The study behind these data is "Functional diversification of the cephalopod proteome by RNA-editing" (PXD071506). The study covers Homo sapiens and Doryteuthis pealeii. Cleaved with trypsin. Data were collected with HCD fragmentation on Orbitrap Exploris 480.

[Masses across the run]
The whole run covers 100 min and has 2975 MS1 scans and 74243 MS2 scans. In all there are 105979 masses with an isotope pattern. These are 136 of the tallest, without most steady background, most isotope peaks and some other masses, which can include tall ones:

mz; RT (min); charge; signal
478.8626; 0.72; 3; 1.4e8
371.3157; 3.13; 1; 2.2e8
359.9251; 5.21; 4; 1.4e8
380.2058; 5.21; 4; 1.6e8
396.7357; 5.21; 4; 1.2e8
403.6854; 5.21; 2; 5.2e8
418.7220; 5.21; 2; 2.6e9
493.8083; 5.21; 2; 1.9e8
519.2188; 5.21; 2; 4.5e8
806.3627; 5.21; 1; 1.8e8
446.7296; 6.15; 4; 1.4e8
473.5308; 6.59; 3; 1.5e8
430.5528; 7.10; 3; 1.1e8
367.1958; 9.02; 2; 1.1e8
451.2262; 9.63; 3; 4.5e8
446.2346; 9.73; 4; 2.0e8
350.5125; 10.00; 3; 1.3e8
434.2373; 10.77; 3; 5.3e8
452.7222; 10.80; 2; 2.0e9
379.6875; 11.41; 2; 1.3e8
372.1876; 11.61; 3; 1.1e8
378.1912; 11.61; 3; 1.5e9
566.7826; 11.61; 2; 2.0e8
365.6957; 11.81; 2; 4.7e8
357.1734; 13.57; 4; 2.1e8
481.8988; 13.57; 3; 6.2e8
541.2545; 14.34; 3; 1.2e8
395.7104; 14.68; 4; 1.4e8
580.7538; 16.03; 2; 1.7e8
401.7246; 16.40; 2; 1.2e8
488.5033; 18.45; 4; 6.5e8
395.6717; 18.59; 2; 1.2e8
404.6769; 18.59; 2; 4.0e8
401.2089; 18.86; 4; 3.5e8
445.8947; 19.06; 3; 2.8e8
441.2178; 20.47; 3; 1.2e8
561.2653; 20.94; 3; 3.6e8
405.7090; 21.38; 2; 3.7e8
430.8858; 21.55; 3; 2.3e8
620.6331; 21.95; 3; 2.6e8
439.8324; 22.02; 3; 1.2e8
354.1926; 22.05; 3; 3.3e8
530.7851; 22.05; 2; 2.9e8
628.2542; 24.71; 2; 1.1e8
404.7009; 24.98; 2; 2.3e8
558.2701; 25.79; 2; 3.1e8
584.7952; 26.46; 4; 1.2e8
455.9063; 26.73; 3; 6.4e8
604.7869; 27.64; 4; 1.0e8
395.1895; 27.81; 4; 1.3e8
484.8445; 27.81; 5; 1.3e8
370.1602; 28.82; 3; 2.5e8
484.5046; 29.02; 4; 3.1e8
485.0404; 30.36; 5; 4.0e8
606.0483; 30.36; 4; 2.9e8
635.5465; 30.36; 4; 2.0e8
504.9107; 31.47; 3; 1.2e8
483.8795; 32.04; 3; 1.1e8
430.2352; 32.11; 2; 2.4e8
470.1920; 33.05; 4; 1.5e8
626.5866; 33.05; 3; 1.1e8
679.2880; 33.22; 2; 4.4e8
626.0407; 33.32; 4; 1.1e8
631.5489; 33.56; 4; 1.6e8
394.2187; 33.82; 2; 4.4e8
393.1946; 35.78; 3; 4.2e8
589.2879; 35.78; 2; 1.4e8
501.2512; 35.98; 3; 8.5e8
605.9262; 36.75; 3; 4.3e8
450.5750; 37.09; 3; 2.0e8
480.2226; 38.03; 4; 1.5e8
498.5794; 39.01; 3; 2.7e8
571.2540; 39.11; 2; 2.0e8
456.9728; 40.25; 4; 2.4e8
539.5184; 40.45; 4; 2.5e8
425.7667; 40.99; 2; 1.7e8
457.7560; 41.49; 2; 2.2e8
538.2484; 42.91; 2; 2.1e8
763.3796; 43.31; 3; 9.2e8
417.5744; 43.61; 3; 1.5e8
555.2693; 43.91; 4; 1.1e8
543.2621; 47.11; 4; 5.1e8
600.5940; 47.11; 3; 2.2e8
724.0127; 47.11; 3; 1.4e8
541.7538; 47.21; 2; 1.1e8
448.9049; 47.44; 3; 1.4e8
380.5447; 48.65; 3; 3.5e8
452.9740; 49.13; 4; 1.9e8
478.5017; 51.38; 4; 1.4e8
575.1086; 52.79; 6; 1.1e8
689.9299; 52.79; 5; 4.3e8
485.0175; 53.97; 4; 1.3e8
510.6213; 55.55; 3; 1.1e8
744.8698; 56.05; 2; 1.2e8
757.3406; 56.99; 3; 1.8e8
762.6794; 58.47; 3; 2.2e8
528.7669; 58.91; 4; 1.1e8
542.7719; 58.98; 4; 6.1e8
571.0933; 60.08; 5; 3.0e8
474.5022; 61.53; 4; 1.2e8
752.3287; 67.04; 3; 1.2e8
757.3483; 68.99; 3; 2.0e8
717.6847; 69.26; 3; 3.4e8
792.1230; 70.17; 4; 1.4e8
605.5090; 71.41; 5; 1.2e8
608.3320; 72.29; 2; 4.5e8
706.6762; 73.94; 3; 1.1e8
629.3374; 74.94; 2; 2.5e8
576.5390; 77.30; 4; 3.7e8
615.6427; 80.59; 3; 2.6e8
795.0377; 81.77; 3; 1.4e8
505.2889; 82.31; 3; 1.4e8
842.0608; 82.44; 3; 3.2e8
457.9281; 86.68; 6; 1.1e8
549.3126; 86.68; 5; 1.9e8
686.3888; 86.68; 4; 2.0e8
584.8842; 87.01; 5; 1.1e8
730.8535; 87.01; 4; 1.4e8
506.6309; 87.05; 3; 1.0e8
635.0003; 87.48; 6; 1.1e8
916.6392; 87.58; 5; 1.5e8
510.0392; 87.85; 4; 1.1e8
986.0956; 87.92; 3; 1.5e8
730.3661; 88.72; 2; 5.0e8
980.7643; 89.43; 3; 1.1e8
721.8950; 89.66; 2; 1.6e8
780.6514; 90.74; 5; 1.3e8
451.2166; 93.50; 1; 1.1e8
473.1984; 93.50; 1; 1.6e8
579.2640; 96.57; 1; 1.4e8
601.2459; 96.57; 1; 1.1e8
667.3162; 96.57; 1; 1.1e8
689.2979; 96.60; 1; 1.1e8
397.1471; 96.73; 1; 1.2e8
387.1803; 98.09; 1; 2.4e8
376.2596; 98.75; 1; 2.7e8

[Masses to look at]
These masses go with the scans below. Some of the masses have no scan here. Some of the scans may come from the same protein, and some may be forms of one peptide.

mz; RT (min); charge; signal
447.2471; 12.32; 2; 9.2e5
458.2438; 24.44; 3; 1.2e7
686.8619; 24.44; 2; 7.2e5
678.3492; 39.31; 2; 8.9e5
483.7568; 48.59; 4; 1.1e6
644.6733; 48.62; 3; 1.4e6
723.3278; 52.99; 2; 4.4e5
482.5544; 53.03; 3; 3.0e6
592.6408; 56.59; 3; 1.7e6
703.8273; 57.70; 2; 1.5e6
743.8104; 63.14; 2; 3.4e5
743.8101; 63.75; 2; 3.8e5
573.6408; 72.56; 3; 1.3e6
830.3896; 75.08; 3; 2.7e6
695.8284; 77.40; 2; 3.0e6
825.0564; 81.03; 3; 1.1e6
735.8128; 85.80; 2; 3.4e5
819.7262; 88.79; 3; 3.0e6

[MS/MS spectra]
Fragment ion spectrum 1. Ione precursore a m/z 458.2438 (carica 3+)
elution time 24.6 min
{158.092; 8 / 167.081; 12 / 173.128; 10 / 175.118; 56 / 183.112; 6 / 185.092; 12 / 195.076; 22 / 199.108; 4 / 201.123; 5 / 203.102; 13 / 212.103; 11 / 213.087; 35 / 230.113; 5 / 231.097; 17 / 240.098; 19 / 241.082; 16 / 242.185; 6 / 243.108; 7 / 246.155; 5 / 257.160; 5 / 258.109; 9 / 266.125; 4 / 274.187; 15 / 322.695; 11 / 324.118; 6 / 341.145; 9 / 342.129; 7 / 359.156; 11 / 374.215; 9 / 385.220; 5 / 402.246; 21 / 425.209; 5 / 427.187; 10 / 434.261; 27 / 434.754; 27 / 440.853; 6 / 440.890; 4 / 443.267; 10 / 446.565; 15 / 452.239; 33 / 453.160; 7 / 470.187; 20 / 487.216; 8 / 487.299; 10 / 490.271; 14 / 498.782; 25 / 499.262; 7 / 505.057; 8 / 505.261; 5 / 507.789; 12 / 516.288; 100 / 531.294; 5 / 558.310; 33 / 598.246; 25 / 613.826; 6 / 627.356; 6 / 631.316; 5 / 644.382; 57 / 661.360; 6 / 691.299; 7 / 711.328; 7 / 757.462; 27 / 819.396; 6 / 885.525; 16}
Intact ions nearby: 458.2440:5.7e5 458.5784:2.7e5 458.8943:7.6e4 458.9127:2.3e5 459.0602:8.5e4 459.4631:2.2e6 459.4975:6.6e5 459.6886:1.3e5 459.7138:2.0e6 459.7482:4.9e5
Sequence: QETEQLKNQVR
Assignment confidence: 99%
From: Guanine nucleotide-binding protein subunit beta (Q6TQF6, Doryteuthis pealeii)
Assignments:
m/z 158.092: y1-NH3
m/z 175.118: y1
m/z 203.102: internal ET-CO
m/z 213.087: internal ET-H2O
m/z 230.113: a2
m/z 231.097: internal ET
m/z 240.098: b2-H2O
m/z 241.082: b2-NH3
m/z 242.185: internal LK
m/z 243.108: internal NQ
m/z 257.160: y2-NH3
m/z 258.109: b2
m/z 274.187: y2
m/z 322.695: y5 2+
m/z 341.145: b3-H2O
m/z 342.129: b3-NH3
m/z 359.156: b3
m/z 385.220: y3-NH3
m/z 402.246: y3
m/z 434.754: y7-NH3 2+
m/z 443.267: y7 2+
m/z 452.239: p-H2O 3+
m/z 470.187: b4-H2O
m/z 498.782: y8-H2O 2+
m/z 499.262: y4-NH3
m/z 507.789: y8 2+
m/z 516.288: y4
m/z 558.310: y9 2+
m/z 598.246: b5-H2O
m/z 613.826: y10-H2O 2+
m/z 627.356: y5-NH3
m/z 644.382: y5
m/z 711.328: b6-H2O
m/z 757.462: y6
m/z 885.525: y7

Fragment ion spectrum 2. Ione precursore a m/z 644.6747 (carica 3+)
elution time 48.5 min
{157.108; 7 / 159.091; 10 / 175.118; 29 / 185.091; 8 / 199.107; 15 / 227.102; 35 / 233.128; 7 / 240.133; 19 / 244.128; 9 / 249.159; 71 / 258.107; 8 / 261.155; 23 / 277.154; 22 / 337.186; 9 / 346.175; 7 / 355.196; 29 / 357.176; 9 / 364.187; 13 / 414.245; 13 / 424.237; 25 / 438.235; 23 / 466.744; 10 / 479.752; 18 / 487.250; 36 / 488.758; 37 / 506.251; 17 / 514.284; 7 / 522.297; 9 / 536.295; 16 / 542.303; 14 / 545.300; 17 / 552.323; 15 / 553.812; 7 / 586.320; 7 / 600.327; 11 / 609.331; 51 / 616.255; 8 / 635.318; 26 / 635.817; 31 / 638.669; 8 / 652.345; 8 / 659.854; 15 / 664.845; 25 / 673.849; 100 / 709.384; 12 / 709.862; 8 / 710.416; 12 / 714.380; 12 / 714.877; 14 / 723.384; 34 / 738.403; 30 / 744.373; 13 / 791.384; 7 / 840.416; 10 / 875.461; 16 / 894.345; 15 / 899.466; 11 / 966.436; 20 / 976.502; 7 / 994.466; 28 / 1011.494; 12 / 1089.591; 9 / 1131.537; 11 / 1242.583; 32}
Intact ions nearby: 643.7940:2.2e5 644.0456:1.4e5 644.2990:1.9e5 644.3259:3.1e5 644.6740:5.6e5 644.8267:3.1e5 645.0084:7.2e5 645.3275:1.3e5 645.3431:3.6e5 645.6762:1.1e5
Sequence: RPVAQWHTLQEVPEKN
Assignment confidence: 99%
From: Synaptotagmin (Q25393, Doryteuthis pealeii)
Assignments:
m/z 159.091: imm. W
m/z 199.107: internal PE-CO
m/z 227.102: internal PE
m/z 244.128: y4 2+
m/z 258.107: internal QE
m/z 261.155: y2
m/z 337.186: internal PEK-H2O
m/z 355.196: internal PEK
m/z 357.176: internal QEV
m/z 438.235: b7 2+
m/z 479.752: b8-H2O 2+
m/z 487.250: y4
m/z 488.758: b8 2+
m/z 536.295: b9-H2O 2+
m/z 545.300: b9 2+
m/z 552.323: b5
m/z 586.320: y5
m/z 600.327: b10-H2O 2+
m/z 609.331: b10 2+
m/z 638.669: p-H2O 3+
m/z 664.845: b11-H2O 2+
m/z 673.849: b11 2+
m/z 714.380: b12-H2O 2+
m/z 714.877: b12-NH3 2+
m/z 723.384: b12 2+
m/z 738.403: b6
m/z 875.461: b7
m/z 976.502: b8
m/z 1089.591: b9

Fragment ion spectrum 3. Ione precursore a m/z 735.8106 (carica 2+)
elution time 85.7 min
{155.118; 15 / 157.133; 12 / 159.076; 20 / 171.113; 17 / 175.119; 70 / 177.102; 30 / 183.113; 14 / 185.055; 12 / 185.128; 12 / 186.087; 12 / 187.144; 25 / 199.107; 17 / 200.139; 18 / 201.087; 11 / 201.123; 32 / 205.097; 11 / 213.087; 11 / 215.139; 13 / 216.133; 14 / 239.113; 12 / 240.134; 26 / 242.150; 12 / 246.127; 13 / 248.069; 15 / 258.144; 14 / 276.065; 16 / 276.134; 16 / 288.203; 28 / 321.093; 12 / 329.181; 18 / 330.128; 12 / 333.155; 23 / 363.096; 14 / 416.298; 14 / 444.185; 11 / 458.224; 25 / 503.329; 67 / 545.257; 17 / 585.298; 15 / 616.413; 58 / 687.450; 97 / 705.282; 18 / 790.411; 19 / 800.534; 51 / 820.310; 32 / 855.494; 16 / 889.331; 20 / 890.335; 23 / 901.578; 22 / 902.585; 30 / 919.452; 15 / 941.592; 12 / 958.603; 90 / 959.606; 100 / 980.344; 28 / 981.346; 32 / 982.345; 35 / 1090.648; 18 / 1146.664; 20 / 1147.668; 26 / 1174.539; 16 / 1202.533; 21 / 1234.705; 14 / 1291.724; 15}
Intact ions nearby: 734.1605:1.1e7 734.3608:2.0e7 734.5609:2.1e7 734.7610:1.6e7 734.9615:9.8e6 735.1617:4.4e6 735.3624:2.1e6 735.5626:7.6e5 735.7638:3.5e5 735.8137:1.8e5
Sequence: TPS[+79.9663]DAELEEMIR
Assignment confidence: 90%
From: Squidulin (P14533, Doryteuthis pealeii)
Assignments:
m/z 171.113: a2
m/z 175.119: y1
m/z 199.107: b2
m/z 288.203: y2
m/z 790.411: y6
m/z 919.452: y7
m/z 1174.539: y10-H3PO4

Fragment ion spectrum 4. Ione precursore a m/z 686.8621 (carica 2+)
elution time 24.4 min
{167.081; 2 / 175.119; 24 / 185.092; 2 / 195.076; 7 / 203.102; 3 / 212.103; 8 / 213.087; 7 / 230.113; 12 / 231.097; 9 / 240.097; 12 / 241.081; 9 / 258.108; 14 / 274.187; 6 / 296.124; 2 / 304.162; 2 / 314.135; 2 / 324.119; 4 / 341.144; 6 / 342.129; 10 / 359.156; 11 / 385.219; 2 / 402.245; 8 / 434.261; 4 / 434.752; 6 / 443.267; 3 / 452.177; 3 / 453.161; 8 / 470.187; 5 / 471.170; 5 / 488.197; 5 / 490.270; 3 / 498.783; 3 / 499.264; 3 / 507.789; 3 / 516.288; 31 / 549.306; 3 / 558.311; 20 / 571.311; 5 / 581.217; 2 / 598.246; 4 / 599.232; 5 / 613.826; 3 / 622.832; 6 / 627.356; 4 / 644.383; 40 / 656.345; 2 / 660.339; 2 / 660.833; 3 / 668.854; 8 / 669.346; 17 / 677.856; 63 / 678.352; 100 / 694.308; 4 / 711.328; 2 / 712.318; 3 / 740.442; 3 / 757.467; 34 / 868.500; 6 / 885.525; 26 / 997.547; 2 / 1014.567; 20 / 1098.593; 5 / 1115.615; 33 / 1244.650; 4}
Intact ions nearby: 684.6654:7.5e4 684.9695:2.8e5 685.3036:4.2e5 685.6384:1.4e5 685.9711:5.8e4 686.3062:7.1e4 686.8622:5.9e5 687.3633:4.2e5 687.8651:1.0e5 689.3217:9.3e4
The same neutral mass as scan 1, in a different charge state and at about the same time. Recurring here: that scan's y3, y4, y5, y6, y7, y7 2+, y8 2+ and y9 2+.
Sequence: QETEQLKNQVR
Assignment confidence: 99%
From: Guanine nucleotide-binding protein subunit beta (Q6TQF6, Doryteuthis pealeii)
Assignments:
m/z 175.119: y1
m/z 203.102: internal ET-CO
m/z 213.087: internal ET-H2O
m/z 230.113: a2
m/z 231.097: internal ET
m/z 240.097: b2-H2O
m/z 241.081: b2-NH3
m/z 258.108: b2
m/z 274.187: y2
m/z 341.144: b3-H2O
m/z 342.129: b3-NH3
m/z 359.156: b3
m/z 385.219: y3-NH3
m/z 402.245: y3
m/z 434.752: y7-NH3 2+
m/z 443.267: y7 2+
m/z 470.187: b4-H2O
m/z 471.170: b4-NH3
m/z 488.197: b4
m/z 498.783: y8-H2O 2+
m/z 499.264: y4-NH3
m/z 507.789: y8 2+
m/z 516.288: y4
m/z 549.306: y9-H2O 2+
m/z 558.311: y9 2+
m/z 598.246: b5-H2O
m/z 599.232: b5-NH3
m/z 613.826: y10-H2O 2+
m/z 622.832: y10 2+
m/z 627.356: y5-NH3
m/z 644.383: y5
m/z 677.856: p-H2O 2+
m/z 678.352: p-NH3 2+
m/z 711.328: b6-H2O
m/z 712.318: b6-NH3
m/z 740.442: y6-NH3
m/z 757.467: y6
m/z 868.500: y7-NH3
m/z 885.525: y7
m/z 997.547: y8-NH3
m/z 1014.567: y8
m/z 1098.593: y9-NH3
m/z 1115.615: y9
m/z 1244.650: y10

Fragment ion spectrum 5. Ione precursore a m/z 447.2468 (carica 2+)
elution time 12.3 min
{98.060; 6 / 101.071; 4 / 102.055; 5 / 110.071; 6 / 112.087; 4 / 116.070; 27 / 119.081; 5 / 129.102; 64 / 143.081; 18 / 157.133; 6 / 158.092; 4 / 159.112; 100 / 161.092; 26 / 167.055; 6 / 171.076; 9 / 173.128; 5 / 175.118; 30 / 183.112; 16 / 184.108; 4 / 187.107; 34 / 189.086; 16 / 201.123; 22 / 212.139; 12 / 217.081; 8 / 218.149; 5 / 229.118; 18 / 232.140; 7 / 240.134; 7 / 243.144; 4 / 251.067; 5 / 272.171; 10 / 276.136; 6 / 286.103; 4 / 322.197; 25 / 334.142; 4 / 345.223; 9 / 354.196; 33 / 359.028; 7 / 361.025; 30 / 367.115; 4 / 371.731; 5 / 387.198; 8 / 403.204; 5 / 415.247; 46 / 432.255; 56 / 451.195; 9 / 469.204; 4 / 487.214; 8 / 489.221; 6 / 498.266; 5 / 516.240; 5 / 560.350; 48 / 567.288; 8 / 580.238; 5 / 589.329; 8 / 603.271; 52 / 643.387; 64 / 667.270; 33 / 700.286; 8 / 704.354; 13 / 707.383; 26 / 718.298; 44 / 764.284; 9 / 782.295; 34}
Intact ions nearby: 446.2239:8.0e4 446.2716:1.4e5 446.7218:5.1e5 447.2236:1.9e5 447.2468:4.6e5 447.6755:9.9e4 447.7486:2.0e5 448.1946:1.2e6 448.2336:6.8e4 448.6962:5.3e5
Sequence: SVM[+15.9949]KSLGR
Assignment confidence: 90%
From: Squidulin (P14533, Doryteuthis pealeii)
Assignments:
m/z 112.087: imm. R-NH3
m/z 158.092: y1-NH3
m/z 159.112: a2
m/z 175.118: y1
m/z 187.107: b2
m/z 232.140: y2
m/z 322.197: y6-CH4SO 2+
m/z 334.142: b3
m/z 345.223: y3
m/z 354.196: y6 2+
m/z 415.247: p-CH4SO 2+
m/z 432.255: y4
m/z 560.350: y5
m/z 643.387: y6-CH4SO
m/z 707.383: y6

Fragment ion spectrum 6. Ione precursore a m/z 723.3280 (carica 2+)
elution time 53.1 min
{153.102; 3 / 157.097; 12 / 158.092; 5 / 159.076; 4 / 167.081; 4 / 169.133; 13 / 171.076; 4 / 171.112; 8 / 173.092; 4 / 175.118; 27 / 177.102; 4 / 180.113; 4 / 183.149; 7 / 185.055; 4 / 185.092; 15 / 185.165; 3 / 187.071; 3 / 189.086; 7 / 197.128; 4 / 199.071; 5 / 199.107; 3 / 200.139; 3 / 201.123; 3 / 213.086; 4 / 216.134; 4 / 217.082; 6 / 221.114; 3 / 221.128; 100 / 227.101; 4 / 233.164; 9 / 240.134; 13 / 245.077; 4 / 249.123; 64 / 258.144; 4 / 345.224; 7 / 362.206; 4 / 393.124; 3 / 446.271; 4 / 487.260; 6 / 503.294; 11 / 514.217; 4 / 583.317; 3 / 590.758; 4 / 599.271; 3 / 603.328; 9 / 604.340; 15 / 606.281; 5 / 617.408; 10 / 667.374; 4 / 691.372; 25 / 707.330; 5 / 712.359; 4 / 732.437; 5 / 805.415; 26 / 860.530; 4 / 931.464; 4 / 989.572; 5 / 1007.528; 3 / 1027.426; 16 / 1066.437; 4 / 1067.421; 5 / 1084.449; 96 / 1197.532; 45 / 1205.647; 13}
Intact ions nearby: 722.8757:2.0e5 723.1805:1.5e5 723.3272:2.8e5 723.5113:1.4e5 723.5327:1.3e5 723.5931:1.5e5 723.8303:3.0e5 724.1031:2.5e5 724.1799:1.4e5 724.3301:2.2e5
Sequence: TFLGC[+119.0041]NSTGTGLR
Assignment confidence: 90%
From: Synaptotagmin (Q25393, Doryteuthis pealeii)
Assignments:
m/z 158.092: y1-NH3
m/z 159.076: internal TG
m/z 171.076: internal ST-H2O
m/z 171.112: internal LG
m/z 175.118: y1
m/z 189.086: internal ST
m/z 221.128: a2
m/z 249.123: b2
m/z 345.224: y3
m/z 362.206: b3
m/z 393.124: internal LGC[+119.0041]
m/z 446.271: y4
m/z 503.294: y5
m/z 514.217: y9 2+
m/z 590.758: y11-NH3 2+
m/z 599.271: y11 2+
m/z 604.340: y6
m/z 691.372: y7
m/z 805.415: y8
m/z 1027.426: y9
m/z 1066.437: y10-H2O
m/z 1067.421: y10-NH3
m/z 1084.449: y10
m/z 1197.532: y11

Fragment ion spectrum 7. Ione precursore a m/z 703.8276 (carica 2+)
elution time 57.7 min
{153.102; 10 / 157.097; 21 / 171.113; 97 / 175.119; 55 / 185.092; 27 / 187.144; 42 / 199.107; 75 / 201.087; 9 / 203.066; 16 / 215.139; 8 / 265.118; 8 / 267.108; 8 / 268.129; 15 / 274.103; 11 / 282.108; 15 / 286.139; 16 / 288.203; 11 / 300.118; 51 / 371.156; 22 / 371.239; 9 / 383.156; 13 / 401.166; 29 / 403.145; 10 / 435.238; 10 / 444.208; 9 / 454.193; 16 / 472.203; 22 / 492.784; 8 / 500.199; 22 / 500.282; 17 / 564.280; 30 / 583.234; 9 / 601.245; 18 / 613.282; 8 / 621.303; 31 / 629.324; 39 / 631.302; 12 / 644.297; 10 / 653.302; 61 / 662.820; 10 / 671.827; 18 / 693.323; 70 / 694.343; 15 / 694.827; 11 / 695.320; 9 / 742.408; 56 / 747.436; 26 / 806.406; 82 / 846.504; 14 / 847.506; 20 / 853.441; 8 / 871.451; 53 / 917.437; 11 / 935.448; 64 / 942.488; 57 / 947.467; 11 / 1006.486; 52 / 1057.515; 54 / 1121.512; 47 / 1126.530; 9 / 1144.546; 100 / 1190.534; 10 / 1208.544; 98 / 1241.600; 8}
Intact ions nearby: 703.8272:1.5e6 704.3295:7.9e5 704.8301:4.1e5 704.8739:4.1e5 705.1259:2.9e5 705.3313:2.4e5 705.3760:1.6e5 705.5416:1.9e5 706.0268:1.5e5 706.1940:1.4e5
Compared with scan 3, the neutral mass is about 63.97 Da lighter. Shared peaks include scan 3's b2, y1 and y2.
Sequence: TPSDAELEEM[+15.9949]IR
Assignment confidence: 99%
From: Squidulin (P14533, Doryteuthis pealeii)
Assignments:
m/z 157.097: internal PS-CO
m/z 171.113: a2
m/z 175.119: y1
m/z 185.092: internal PS
m/z 199.107: b2
m/z 201.087: internal AE
m/z 203.066: internal SD
m/z 268.129: b3-H2O
m/z 274.103: internal SDA
m/z 282.108: internal PSD-H2O
m/z 286.139: b3
m/z 288.203: y2
m/z 300.118: internal PSD
m/z 371.156: internal PSDA
m/z 371.239: y3-CH4SO
m/z 383.156: b4-H2O
m/z 401.166: b4
m/z 403.145: internal SDAE
m/z 435.238: y3
m/z 444.208: a5
m/z 454.193: b5-H2O
m/z 472.203: b5
m/z 500.199: internal PSDAE
m/z 500.282: y4-CH4SO
m/z 564.280: y4
m/z 583.234: b6-H2O
m/z 601.245: b6
m/z 613.282: internal PSDAEL
m/z 621.303: y11-CH4SO 2+
m/z 629.324: y5-CH4SO
m/z 644.297: y11-H2O 2+
m/z 653.302: y11 2+
m/z 671.827: p-CH4SO 2+
m/z 693.323: y5
m/z 694.827: p-H2O 2+
m/z 742.408: y6-CH4SO
m/z 806.406: y6
m/z 871.451: y7-CH4SO
m/z 917.437: y7-H2O
m/z 935.448: y7
m/z 942.488: y8-CH4SO
m/z 1006.486: y8
m/z 1057.515: y9-CH4SO
m/z 1121.512: y9
m/z 1144.546: y10-CH4SO
m/z 1190.534: y10-H2O
m/z 1208.544: y10
m/z 1241.600: y11-CH4SO

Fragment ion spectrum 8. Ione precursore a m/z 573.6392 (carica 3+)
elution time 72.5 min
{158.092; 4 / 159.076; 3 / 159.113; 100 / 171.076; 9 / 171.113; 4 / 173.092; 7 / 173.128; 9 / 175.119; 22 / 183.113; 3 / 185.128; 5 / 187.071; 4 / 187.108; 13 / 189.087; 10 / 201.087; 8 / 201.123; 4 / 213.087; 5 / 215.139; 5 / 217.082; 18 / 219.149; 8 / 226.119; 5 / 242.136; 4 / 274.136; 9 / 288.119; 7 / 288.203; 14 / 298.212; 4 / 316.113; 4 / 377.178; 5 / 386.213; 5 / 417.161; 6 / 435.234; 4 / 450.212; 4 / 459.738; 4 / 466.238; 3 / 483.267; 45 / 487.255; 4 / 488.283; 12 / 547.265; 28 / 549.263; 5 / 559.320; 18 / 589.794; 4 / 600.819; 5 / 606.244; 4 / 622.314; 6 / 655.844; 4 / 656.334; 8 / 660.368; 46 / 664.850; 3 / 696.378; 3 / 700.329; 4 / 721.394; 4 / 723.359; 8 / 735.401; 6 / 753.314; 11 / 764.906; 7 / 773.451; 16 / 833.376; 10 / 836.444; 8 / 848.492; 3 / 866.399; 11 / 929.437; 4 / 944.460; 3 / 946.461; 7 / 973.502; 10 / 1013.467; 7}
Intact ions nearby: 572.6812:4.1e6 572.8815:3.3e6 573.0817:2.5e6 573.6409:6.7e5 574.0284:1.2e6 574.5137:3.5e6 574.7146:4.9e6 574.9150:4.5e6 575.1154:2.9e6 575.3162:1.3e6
Sequence: VFDKDGNGLITAAELR
Assignment confidence: 90%
From: Squidulin (P14533, Doryteuthis pealeii)
Assignments:
m/z 158.092: y1-NH3
m/z 175.119: y1
m/z 219.149: a2
m/z 288.203: y2
m/z 488.283: y4
m/z 559.320: y5
m/z 660.368: y6
m/z 773.451: y7
m/z 833.376: b8
m/z 929.437: b9-NH3
m/z 946.461: b9

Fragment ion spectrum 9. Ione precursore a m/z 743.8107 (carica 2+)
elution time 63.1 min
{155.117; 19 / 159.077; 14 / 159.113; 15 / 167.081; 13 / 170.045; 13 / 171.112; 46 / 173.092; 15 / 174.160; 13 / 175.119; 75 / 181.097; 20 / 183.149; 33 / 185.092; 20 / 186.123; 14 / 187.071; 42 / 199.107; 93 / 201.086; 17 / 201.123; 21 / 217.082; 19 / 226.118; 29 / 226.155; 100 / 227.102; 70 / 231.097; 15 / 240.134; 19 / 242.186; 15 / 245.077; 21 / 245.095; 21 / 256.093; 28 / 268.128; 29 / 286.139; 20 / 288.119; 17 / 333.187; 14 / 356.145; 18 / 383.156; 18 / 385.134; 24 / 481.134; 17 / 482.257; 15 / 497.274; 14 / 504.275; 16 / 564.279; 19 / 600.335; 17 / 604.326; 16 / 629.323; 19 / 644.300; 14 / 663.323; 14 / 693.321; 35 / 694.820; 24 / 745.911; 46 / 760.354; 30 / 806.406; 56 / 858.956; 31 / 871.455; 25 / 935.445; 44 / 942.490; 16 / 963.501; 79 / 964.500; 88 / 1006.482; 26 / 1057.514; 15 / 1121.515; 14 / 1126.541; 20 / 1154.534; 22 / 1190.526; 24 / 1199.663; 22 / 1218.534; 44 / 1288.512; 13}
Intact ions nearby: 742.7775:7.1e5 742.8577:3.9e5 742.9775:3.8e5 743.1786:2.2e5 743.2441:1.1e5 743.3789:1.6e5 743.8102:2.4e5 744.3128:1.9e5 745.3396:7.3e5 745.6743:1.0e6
Compared with scan 3, this peptide measures about 16.00 Da heavier. Recurring here: that scan's b2 and y1. Moved by the same mass: that scan's y6 to 806.406, y7 to 935.445.
Sequence: TPS[+79.9663]DAELEEM[+15.9949]IR
Assignment confidence: 99%
From: Squidulin (P14533, Doryteuthis pealeii)
Assignments:
m/z 171.112: a2
m/z 175.119: y1
m/z 181.097: b2-H2O
m/z 199.107: b2
m/z 268.128: b3-H3PO4
m/z 383.156: b4-H3PO4
m/z 481.134: b4
m/z 564.279: y4
m/z 629.323: y5-CH4SO
m/z 644.300: y11-H3PO4 2+
m/z 693.321: y5
m/z 694.820: p-H3PO4 2+
m/z 806.406: y6
m/z 871.455: y7-CH4SO
m/z 935.445: y7
m/z 942.490: y8-CH4SO
m/z 1006.482: y8
m/z 1057.514: y9-CH4SO
m/z 1121.515: y9
m/z 1190.526: y10-H3PO4
m/z 1288.512: y10

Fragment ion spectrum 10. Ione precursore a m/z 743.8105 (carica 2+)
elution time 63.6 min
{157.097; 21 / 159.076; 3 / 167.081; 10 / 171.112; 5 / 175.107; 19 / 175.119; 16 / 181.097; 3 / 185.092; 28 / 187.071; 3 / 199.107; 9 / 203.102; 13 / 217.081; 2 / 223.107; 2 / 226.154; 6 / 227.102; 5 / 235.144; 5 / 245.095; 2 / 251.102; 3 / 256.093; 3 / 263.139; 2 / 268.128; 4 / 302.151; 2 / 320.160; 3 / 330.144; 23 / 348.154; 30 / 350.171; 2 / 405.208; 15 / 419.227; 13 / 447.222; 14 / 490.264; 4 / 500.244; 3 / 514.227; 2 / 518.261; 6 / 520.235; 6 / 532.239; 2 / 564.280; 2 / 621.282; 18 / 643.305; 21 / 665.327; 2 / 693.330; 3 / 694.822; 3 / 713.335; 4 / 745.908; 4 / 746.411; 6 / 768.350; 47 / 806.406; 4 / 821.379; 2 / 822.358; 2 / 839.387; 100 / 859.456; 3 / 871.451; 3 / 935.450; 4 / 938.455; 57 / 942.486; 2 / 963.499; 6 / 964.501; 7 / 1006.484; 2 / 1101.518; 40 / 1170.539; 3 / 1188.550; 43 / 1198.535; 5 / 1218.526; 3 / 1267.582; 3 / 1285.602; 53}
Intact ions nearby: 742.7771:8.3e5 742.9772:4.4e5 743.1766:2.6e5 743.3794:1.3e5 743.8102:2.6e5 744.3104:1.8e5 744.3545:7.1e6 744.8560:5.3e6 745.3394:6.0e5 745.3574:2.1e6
The same precursor as scan 9. The peaks in common include that scan's b2, y1, y4, y6, y7 and y8.
Sequence: TPS[+79.9663]DAELEEM[+15.9949]IR
Assignment confidence: 80%
Lower-ranked matches: T[+79.9663]PSDAELEEM[+15.9949]IR 10%
The site of the modification is ambiguous.
From: Squidulin (P14533, Doryteuthis pealeii)
Assignments (best match):
m/z 171.112: a2
m/z 175.119: y1
m/z 181.097: b2-H2O
m/z 199.107: b2
m/z 268.128: b3-H3PO4
m/z 564.280: y4
m/z 694.822: p-H3PO4 2+
m/z 806.406: y6
m/z 871.451: y7-CH4SO
m/z 935.450: y7
m/z 942.486: y8-CH4SO
m/z 1006.484: y8

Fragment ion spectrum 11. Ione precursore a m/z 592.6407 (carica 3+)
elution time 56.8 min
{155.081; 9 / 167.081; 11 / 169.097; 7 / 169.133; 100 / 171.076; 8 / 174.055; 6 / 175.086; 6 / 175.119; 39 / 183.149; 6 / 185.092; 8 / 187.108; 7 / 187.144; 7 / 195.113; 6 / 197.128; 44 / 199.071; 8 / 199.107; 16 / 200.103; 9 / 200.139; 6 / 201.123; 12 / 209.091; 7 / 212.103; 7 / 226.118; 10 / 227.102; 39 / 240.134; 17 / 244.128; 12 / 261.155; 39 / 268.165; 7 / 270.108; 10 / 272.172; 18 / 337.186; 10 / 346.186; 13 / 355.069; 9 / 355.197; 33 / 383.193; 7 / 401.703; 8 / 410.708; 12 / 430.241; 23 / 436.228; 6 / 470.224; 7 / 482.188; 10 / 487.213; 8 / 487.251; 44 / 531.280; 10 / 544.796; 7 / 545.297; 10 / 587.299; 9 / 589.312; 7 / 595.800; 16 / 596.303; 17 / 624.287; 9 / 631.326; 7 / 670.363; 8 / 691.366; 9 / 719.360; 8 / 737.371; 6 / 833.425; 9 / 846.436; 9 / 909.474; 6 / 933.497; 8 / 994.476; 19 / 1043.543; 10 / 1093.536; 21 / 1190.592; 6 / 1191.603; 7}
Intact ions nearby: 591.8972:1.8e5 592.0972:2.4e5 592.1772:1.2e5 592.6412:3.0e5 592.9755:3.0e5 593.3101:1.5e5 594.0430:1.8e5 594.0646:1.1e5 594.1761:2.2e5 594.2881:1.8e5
Against scan 2, this peptide measures about 156.10 Da lighter. The peaks in common include scan 2's y2, y4 and y4 2+. Moved by the same mass, divided by the ion's charge: that scan's b7 to 719.360 (b6 here), b8 2+ to 410.708 (b7 2+ here), b9 to 933.497 (b8 here), b10 2+ to 531.280 (b9 2+ here), b11 2+ to 595.800 (b10 2+ here).
Sequence: PVAQWHTLQEVPEKN
Assignment confidence: 99%
From: Synaptotagmin (Q25393, Doryteuthis pealeii)
Assignments:
m/z 169.133: a2
m/z 197.128: b2
m/z 244.128: y4 2+
m/z 261.155: y2
m/z 268.165: b3
m/z 337.186: internal PEK-H2O
m/z 355.197: internal PEK
m/z 401.703: b7-H2O 2+
m/z 410.708: b7 2+
m/z 470.224: y4-NH3
m/z 487.251: y4
m/z 531.280: b9 2+
m/z 595.800: b10 2+
m/z 596.303: b10 2+ 13C
m/z 691.366: a6
m/z 719.360: b6
m/z 933.497: b8
m/z 1043.543: b9-H2O
m/z 1190.592: b10
m/z 1191.603: b10 13C

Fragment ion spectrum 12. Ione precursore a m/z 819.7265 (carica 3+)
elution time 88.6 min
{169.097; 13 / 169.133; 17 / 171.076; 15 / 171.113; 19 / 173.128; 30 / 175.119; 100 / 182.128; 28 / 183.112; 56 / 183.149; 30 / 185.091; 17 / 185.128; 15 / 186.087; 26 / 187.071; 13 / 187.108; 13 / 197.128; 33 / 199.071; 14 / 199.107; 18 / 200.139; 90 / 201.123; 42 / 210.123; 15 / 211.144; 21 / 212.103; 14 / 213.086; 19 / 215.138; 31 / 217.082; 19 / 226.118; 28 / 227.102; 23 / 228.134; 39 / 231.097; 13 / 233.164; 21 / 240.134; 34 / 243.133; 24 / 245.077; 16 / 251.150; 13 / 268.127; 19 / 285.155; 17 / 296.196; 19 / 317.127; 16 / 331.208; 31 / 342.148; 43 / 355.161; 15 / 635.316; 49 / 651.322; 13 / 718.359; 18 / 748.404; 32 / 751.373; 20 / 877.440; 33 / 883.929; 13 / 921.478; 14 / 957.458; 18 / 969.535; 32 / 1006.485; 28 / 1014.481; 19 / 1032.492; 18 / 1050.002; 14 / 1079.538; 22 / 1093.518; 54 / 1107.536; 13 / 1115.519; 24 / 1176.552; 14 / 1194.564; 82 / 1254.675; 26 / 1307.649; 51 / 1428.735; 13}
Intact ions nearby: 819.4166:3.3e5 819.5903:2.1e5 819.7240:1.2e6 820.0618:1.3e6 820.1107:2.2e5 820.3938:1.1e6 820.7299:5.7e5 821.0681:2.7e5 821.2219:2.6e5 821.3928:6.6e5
Sequence: QVMANFSDEKLTSEEISEMIR
Assignment confidence: 99%
From: Squidulin (P14533, Doryteuthis pealeii)
Assignments:
m/z 173.128: internal IS-CO
m/z 175.119: y1
m/z 183.112: internal IS-H2O
m/z 186.087: internal AN
m/z 197.128: internal LT-H2O
m/z 199.071: internal SE-H2O
m/z 200.139: a2
m/z 201.123: internal IS
m/z 210.123: y3 2+
m/z 215.138: internal LT
m/z 217.082: internal SE
m/z 228.134: b2
m/z 243.133: internal EI
m/z 245.077: internal DE
m/z 317.127: internal MAN
m/z 342.148: b3-NH3
m/z 635.316: y5
m/z 748.404: y6
m/z 877.440: y7
m/z 883.929: y15 2+
m/z 957.458: y16 2+
m/z 1006.485: y8
m/z 1014.481: y17 2+
m/z 1050.002: y18 2+
m/z 1093.518: y9
m/z 1115.519: y19 2+
m/z 1176.552: y10-H2O
m/z 1194.564: y10
m/z 1307.649: y11

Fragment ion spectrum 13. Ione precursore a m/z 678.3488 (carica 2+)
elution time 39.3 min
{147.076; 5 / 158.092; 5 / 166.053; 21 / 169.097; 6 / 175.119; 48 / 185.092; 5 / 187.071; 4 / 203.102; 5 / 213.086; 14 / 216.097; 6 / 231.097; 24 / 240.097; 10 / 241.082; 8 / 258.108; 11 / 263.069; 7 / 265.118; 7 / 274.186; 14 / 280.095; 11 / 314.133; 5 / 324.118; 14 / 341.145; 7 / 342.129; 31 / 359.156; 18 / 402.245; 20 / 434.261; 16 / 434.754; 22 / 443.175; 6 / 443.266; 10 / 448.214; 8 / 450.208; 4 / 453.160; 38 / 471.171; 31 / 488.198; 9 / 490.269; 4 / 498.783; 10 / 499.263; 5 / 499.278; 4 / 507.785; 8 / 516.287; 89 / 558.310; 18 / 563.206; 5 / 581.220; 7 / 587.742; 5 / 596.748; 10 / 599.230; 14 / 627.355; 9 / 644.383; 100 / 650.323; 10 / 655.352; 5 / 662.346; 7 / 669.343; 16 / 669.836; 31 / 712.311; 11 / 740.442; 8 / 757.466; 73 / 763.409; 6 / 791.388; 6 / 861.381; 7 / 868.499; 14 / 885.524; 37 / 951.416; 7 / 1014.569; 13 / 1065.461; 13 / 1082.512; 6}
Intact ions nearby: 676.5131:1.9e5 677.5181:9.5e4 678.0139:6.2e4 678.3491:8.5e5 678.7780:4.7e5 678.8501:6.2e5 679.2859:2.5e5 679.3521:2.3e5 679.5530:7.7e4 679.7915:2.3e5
Against scan 1, the neutral mass is about 17.03 Da lighter. Shared peaks include scan 1's y3, y4, y5, y6, y7, y7 2+, y8 2+ and y9 2+. Moved by the same mass: scan 1's b2 to 241.082, b3 to 342.129.
Sequence: [-17.0265]-QETEQLKNQVR
Assignment confidence: 99%
From: Guanine nucleotide-binding protein subunit beta (Q6TQF6, Doryteuthis pealeii)
Assignments:
m/z 158.092: y1-NH3
m/z 175.119: y1
m/z 203.102: internal ET-CO
m/z 213.086: a2
m/z 231.097: internal ET
m/z 240.097: internal EQ-H2O
m/z 241.082: b2
m/z 258.108: internal EQ
m/z 274.186: y2
m/z 314.133: a3
m/z 324.118: b3-H2O
m/z 341.145: internal TEQ-H2O
m/z 342.129: b3
m/z 359.156: internal TEQ
m/z 402.245: y3
m/z 434.754: y7-NH3 2+
m/z 443.175: a4
m/z 443.266: y7 2+
m/z 453.160: b4-H2O
m/z 471.171: b4
m/z 488.198: internal ETEQ
m/z 498.783: y8-H2O 2+
m/z 499.263: y4-NH3
m/z 499.278: y8-NH3 2+
m/z 507.785: y8 2+
m/z 516.287: y4
m/z 558.310: y9 2+
m/z 581.220: b5-H2O
m/z 599.230: b5
m/z 627.355: y5-NH3
m/z 644.383: y5
m/z 669.343: p-H2O 2+
m/z 669.836: p-NH3 2+
m/z 712.311: b6
m/z 740.442: y6-NH3
m/z 757.466: y6
m/z 868.499: y7-NH3
m/z 885.524: y7
m/z 1014.569: y8
m/z 1082.512: b9
Likely also present: YENC[+57.0215]ETISGER/2 at m/z 679.29, with y4 448.214, y6 662.346, y7 791.388, y8 951.416, y9 1065.461

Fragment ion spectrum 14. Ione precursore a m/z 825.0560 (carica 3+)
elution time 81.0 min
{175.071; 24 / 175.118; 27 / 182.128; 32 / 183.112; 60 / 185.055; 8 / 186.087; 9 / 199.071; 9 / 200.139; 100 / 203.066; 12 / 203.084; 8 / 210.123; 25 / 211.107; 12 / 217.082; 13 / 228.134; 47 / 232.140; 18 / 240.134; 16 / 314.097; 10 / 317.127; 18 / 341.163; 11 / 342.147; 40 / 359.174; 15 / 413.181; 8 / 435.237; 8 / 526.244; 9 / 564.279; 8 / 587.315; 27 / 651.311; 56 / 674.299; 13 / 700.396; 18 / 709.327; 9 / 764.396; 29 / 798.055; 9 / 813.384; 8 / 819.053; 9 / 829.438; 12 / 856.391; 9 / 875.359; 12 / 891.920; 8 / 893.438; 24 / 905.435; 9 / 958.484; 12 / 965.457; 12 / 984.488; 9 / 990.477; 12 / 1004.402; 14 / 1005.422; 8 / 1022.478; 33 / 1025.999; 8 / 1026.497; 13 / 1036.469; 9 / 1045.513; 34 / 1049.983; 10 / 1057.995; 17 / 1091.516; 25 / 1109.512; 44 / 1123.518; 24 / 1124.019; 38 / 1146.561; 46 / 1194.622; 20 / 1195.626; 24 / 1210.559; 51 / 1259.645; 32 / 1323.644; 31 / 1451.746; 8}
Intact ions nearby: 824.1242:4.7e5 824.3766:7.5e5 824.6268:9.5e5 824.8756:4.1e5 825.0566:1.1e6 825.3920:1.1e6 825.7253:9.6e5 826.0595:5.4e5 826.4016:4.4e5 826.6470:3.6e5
Compared with scan 12, this peptide measures about 15.99 Da heavier. The peaks in common include scan 12's b2 and y1. Shifted by that mass: that scan's y5 to 651.311, y6 to 764.396, y7 to 893.438, y8 to 1022.478, y9 to 1109.512.
Sequence: QVMANFSDEKLTSEEISEM[+15.9949]IR
Assignment confidence: 99%
From: Squidulin (P14533, Doryteuthis pealeii)
Assignments:
m/z 175.071: internal SD-CO
m/z 175.118: y1
m/z 185.055: internal SD-H2O
m/z 186.087: internal AN
m/z 199.071: internal SE-H2O
m/z 200.139: a2
m/z 203.066: internal SD
m/z 203.084: internal MA
m/z 210.123: b2-H2O
m/z 211.107: b2-NH3
m/z 217.082: internal SE
m/z 228.134: b2
m/z 317.127: internal MAN
m/z 341.163: b3-H2O
m/z 342.147: b3-NH3
m/z 359.174: b3
m/z 413.181: b4-NH3
m/z 435.237: y3
m/z 526.244: b5-H2O
m/z 564.279: y4
m/z 587.315: y5-CH4SO
m/z 651.311: y5
m/z 674.299: b6-NH3
m/z 700.396: y6-CH4SO
m/z 764.396: y6
m/z 819.053: p-H2O 3+
m/z 829.438: y7-CH4SO
m/z 891.920: y15 2+
m/z 893.438: y7
m/z 958.484: y8-CH4SO
m/z 965.457: y16 2+
m/z 1004.402: b9-H2O
m/z 1022.478: y8
m/z 1025.999: y18-CH4SO 2+
m/z 1026.497: y18-CH4SO 2+ 13C
m/z 1045.513: y9-CH4SO
m/z 1057.995: y18 2+
m/z 1091.516: y19-CH4SO 2+
m/z 1109.512: y9
m/z 1123.518: y19 2+
m/z 1124.019: y19 2+ 13C
m/z 1146.561: y10-CH4SO
m/z 1210.559: y10
m/z 1259.645: y11-CH4SO
m/z 1323.644: y11
m/z 1451.746: y12

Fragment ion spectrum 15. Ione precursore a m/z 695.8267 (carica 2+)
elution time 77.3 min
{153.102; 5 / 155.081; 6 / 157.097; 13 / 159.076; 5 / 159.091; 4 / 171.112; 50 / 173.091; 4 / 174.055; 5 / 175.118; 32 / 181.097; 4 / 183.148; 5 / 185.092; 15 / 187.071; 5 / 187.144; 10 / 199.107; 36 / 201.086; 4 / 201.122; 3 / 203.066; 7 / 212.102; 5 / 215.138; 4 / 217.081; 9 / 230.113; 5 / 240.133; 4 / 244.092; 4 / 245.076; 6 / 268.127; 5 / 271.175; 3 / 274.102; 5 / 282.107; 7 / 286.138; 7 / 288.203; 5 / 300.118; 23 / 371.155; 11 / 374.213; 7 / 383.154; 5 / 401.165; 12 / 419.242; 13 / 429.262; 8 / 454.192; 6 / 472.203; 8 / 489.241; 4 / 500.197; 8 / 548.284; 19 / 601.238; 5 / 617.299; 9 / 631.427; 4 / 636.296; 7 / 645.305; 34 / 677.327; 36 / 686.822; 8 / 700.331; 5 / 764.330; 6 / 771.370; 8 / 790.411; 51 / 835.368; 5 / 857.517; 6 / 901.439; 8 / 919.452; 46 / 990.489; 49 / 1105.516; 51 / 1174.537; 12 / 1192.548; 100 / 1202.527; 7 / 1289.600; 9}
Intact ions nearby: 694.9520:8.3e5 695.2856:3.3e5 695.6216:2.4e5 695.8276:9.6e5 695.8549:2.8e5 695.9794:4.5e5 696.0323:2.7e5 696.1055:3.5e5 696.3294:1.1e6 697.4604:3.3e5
Against scan 7, the neutral mass is about 16.00 Da lighter. Recurring here: scan 7's b2, b3, b4, b5, b6, y1 and y2. Shifted by that mass: scan 7's y3 to 419.242, y4 to 548.284, y5 to 677.327, y6 to 790.411, y7 to 919.452.
Sequence: TPSDAELEEMIR
Assignment confidence: 99%
From: Squidulin (P14533, Doryteuthis pealeii)
Assignments:
m/z 157.097: internal PS-CO
m/z 159.076: internal DA-CO
m/z 171.112: a2
m/z 173.091: internal AE-CO
m/z 175.118: y1
m/z 181.097: b2-H2O
m/z 185.092: internal PS
m/z 187.071: internal DA
m/z 199.107: b2
m/z 201.086: internal AE
m/z 203.066: internal SD
m/z 268.127: b3-H2O
m/z 271.175: y2-NH3
m/z 274.102: internal SDA
m/z 282.107: internal PSD-H2O
m/z 286.138: b3
m/z 288.203: y2
m/z 300.118: internal PSD
m/z 371.155: internal PSDA
m/z 383.154: b4-H2O
m/z 401.165: b4
m/z 419.242: y3
m/z 454.192: b5-H2O
m/z 472.203: b5
m/z 500.197: internal PSDAE
m/z 548.284: y4
m/z 601.238: b6
m/z 636.296: y11-H2O 2+
m/z 645.305: y11 2+
m/z 677.327: y5
m/z 686.822: p-H2O 2+
m/z 790.411: y6
m/z 901.439: y7-H2O
m/z 919.452: y7
m/z 990.489: y8
m/z 1105.516: y9
m/z 1174.537: y10-H2O
m/z 1192.548: y10
m/z 1289.600: y11

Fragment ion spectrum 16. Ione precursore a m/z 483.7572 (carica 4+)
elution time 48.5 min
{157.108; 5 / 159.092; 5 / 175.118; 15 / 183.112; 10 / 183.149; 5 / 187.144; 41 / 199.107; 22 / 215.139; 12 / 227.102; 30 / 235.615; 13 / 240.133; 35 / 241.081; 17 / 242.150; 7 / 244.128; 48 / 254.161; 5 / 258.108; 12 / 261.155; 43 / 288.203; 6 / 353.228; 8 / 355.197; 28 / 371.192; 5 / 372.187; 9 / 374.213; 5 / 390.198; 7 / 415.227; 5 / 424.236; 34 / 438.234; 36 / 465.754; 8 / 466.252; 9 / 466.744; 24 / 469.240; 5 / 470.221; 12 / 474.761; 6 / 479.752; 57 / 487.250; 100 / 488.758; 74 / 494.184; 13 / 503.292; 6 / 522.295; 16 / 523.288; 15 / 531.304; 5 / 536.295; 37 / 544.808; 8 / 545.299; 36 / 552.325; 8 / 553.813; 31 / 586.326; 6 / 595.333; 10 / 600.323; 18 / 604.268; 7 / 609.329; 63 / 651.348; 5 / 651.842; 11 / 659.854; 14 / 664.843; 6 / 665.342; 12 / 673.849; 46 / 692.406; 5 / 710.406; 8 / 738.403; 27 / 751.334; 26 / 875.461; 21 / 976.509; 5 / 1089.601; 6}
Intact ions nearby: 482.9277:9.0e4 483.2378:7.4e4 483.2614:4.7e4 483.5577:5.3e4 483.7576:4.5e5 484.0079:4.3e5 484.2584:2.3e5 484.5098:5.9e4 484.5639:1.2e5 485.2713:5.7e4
The same neutral mass as scan 2, in a different charge state and at about the same time. Recurring here: that scan's b8 2+, b9, b9 2+, b10 2+, b11 2+, y2, y4 and y4 2+.
Sequence: RPVAQWHTLQEVPEKN
Assignment confidence: 99%
From: Synaptotagmin (Q25393, Doryteuthis pealeii)
Assignments:
m/z 159.092: imm. W
m/z 187.144: internal TL-CO
m/z 199.107: internal PE-CO
m/z 215.139: internal TL
m/z 227.102: internal PE
m/z 235.615: y4-NH3 2+
m/z 242.150: internal LQ
m/z 244.128: y4 2+
m/z 254.161: b2
m/z 258.108: internal QE
m/z 261.155: y2
m/z 353.228: b3
m/z 355.197: internal PEK
m/z 371.192: internal LQE
m/z 372.187: y3-H2O
m/z 390.198: y3
m/z 438.234: b7 2+
m/z 469.240: y4-H2O
m/z 470.221: y4-NH3
m/z 479.752: b8-H2O 2+
m/z 487.250: y4
m/z 488.758: b8 2+
m/z 536.295: b9-H2O 2+
m/z 545.299: b9 2+
m/z 552.325: b5
m/z 600.323: b10-H2O 2+
m/z 609.329: b10 2+
m/z 664.843: b11-H2O 2+
m/z 665.342: b11-NH3 2+
m/z 673.849: b11 2+
m/z 710.406: a6
m/z 738.403: b6
m/z 875.461: b7
m/z 976.509: b8
m/z 1089.601: b9

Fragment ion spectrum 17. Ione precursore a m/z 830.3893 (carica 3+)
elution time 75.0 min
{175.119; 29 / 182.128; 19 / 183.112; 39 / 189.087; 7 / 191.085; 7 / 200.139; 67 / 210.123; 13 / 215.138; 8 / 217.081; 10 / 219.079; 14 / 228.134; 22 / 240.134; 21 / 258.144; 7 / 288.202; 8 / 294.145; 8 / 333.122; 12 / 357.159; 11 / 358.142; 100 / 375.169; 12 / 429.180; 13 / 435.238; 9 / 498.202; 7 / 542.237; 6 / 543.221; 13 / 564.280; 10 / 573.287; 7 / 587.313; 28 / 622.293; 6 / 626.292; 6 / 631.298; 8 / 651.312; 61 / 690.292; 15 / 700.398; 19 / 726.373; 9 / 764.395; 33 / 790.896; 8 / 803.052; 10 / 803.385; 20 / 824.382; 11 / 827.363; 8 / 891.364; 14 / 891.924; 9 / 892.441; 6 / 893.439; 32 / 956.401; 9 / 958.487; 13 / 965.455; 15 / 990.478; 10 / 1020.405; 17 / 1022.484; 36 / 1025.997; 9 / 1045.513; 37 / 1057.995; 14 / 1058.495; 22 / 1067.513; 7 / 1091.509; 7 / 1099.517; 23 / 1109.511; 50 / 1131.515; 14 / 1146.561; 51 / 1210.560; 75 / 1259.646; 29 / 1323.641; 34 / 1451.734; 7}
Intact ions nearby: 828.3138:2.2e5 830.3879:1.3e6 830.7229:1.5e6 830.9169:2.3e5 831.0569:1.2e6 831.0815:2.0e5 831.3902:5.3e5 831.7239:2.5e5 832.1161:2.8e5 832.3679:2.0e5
Relative to scan 14, the neutral mass is about 16.00 Da heavier. The peaks in common include that scan's y8, y9, y10, y11, y12, y15 2+, y16 2+ and y18 2+. Shifted by that mass, divided by the ion's charge: scan 14's b3 to 375.169, y19 2+ to 1131.515.
Sequence: QVM[+15.9949]ANFSDEKLTSEEISEM[+15.9949]IR
Assignment confidence: 99%
From: Squidulin (P14533, Doryteuthis pealeii)
Assignments:
m/z 175.119: y1
m/z 189.087: internal TS
m/z 191.085: internal M[+15.9949]A-CO
m/z 200.139: a2
m/z 210.123: b2-H2O
m/z 215.138: internal LT
m/z 217.081: internal SE
m/z 219.079: internal M[+15.9949]A
m/z 228.134: b2
m/z 240.134: internal EK-H2O
m/z 258.144: internal EK
m/z 288.202: y2
m/z 333.122: internal M[+15.9949]AN
m/z 357.159: b3-H2O
m/z 358.142: b3-NH3
m/z 375.169: b3
m/z 429.180: b4-NH3
m/z 435.238: y3
m/z 542.237: b5-H2O
m/z 543.221: b5-NH3
m/z 564.280: y4
m/z 587.313: y5-CH4SO
m/z 631.298: b11-H2O 2+
m/z 651.312: y5
m/z 690.292: b6-NH3
m/z 700.398: y6-CH4SO
m/z 726.373: y12 2+
m/z 764.395: y6
m/z 790.896: y13 2+
m/z 824.382: p-H2O 3+
m/z 891.364: b8-H2O
m/z 891.924: y15 2+
m/z 893.439: y7
m/z 958.487: y8-CH4SO
m/z 965.455: y16 2+
m/z 1020.405: b9-H2O
m/z 1022.484: y8
m/z 1025.997: y18-CH4SO 2+
m/z 1045.513: y9-CH4SO
m/z 1057.995: y18 2+
m/z 1058.495: y18 2+ 13C
m/z 1091.509: y9-H2O
m/z 1099.517: y19-CH4SO 2+
m/z 1109.511: y9
m/z 1131.515: y19 2+
m/z 1146.561: y10-CH4SO
m/z 1210.560: y10
m/z 1259.646: y11-CH4SO
m/z 1323.641: y11
m/z 1451.734: y12

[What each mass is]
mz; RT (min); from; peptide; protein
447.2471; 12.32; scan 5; SVM[+15.9949]KSLGR; Squidulin (P14533)
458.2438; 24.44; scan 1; QETEQLKNQVR; Guanine nucleotide-binding protein subunit beta (Q6TQF6)
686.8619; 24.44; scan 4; QETEQLKNQVR; Guanine nucleotide-binding protein subunit beta (Q6TQF6)
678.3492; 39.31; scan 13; [-17.0265]-QETEQLKNQVR; Guanine nucleotide-binding protein subunit beta (Q6TQF6)
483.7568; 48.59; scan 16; RPVAQWHTLQEVPEKN; Synaptotagmin (Q25393)
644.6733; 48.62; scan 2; RPVAQWHTLQEVPEKN; Synaptotagmin (Q25393)
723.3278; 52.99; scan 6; TFLGC[+119.0041]NSTGTGLR; Synaptotagmin (Q25393)
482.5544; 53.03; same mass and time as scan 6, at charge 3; TFLGC[+119.0041]NSTGTGLR; Synaptotagmin (Q25393)
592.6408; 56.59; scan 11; PVAQWHTLQEVPEKN; Synaptotagmin (Q25393)
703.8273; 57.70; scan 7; TPSDAELEEM[+15.9949]IR; Squidulin (P14533)
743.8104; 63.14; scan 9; TPS[+79.9663]DAELEEM[+15.9949]IR; Squidulin (P14533)
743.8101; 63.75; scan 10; TPS[+79.9663]DAELEEM[+15.9949]IR (site uncertain); Squidulin (P14533)
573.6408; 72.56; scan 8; VFDKDGNGLITAAELR; Squidulin (P14533)
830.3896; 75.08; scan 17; QVM[+15.9949]ANFSDEKLTSEEISEM[+15.9949]IR; Squidulin (P14533)
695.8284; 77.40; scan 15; TPSDAELEEMIR; Squidulin (P14533)
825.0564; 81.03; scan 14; QVMANFSDEKLTSEEISEM[+15.9949]IR; Squidulin (P14533)
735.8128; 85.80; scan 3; TPS[+79.9663]DAELEEMIR; Squidulin (P14533)
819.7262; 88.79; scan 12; QVMANFSDEKLTSEEISEMIR; Squidulin (P14533)

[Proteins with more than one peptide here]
- Scans 2, 6, 11 and 16: 3 peptides of Synaptotagmin (Q25393, Doryteuthis pealeii). These scans cover residues 386-398 and 409-424 of its 424 residues.
- Scans 3, 5, 7, 8, 9, 10, 12, 14, 15 and 17: 4 peptides of Squidulin (P14533, Doryteuthis pealeii). These scans cover residues 34-53 and 91-127 of its 149 residues.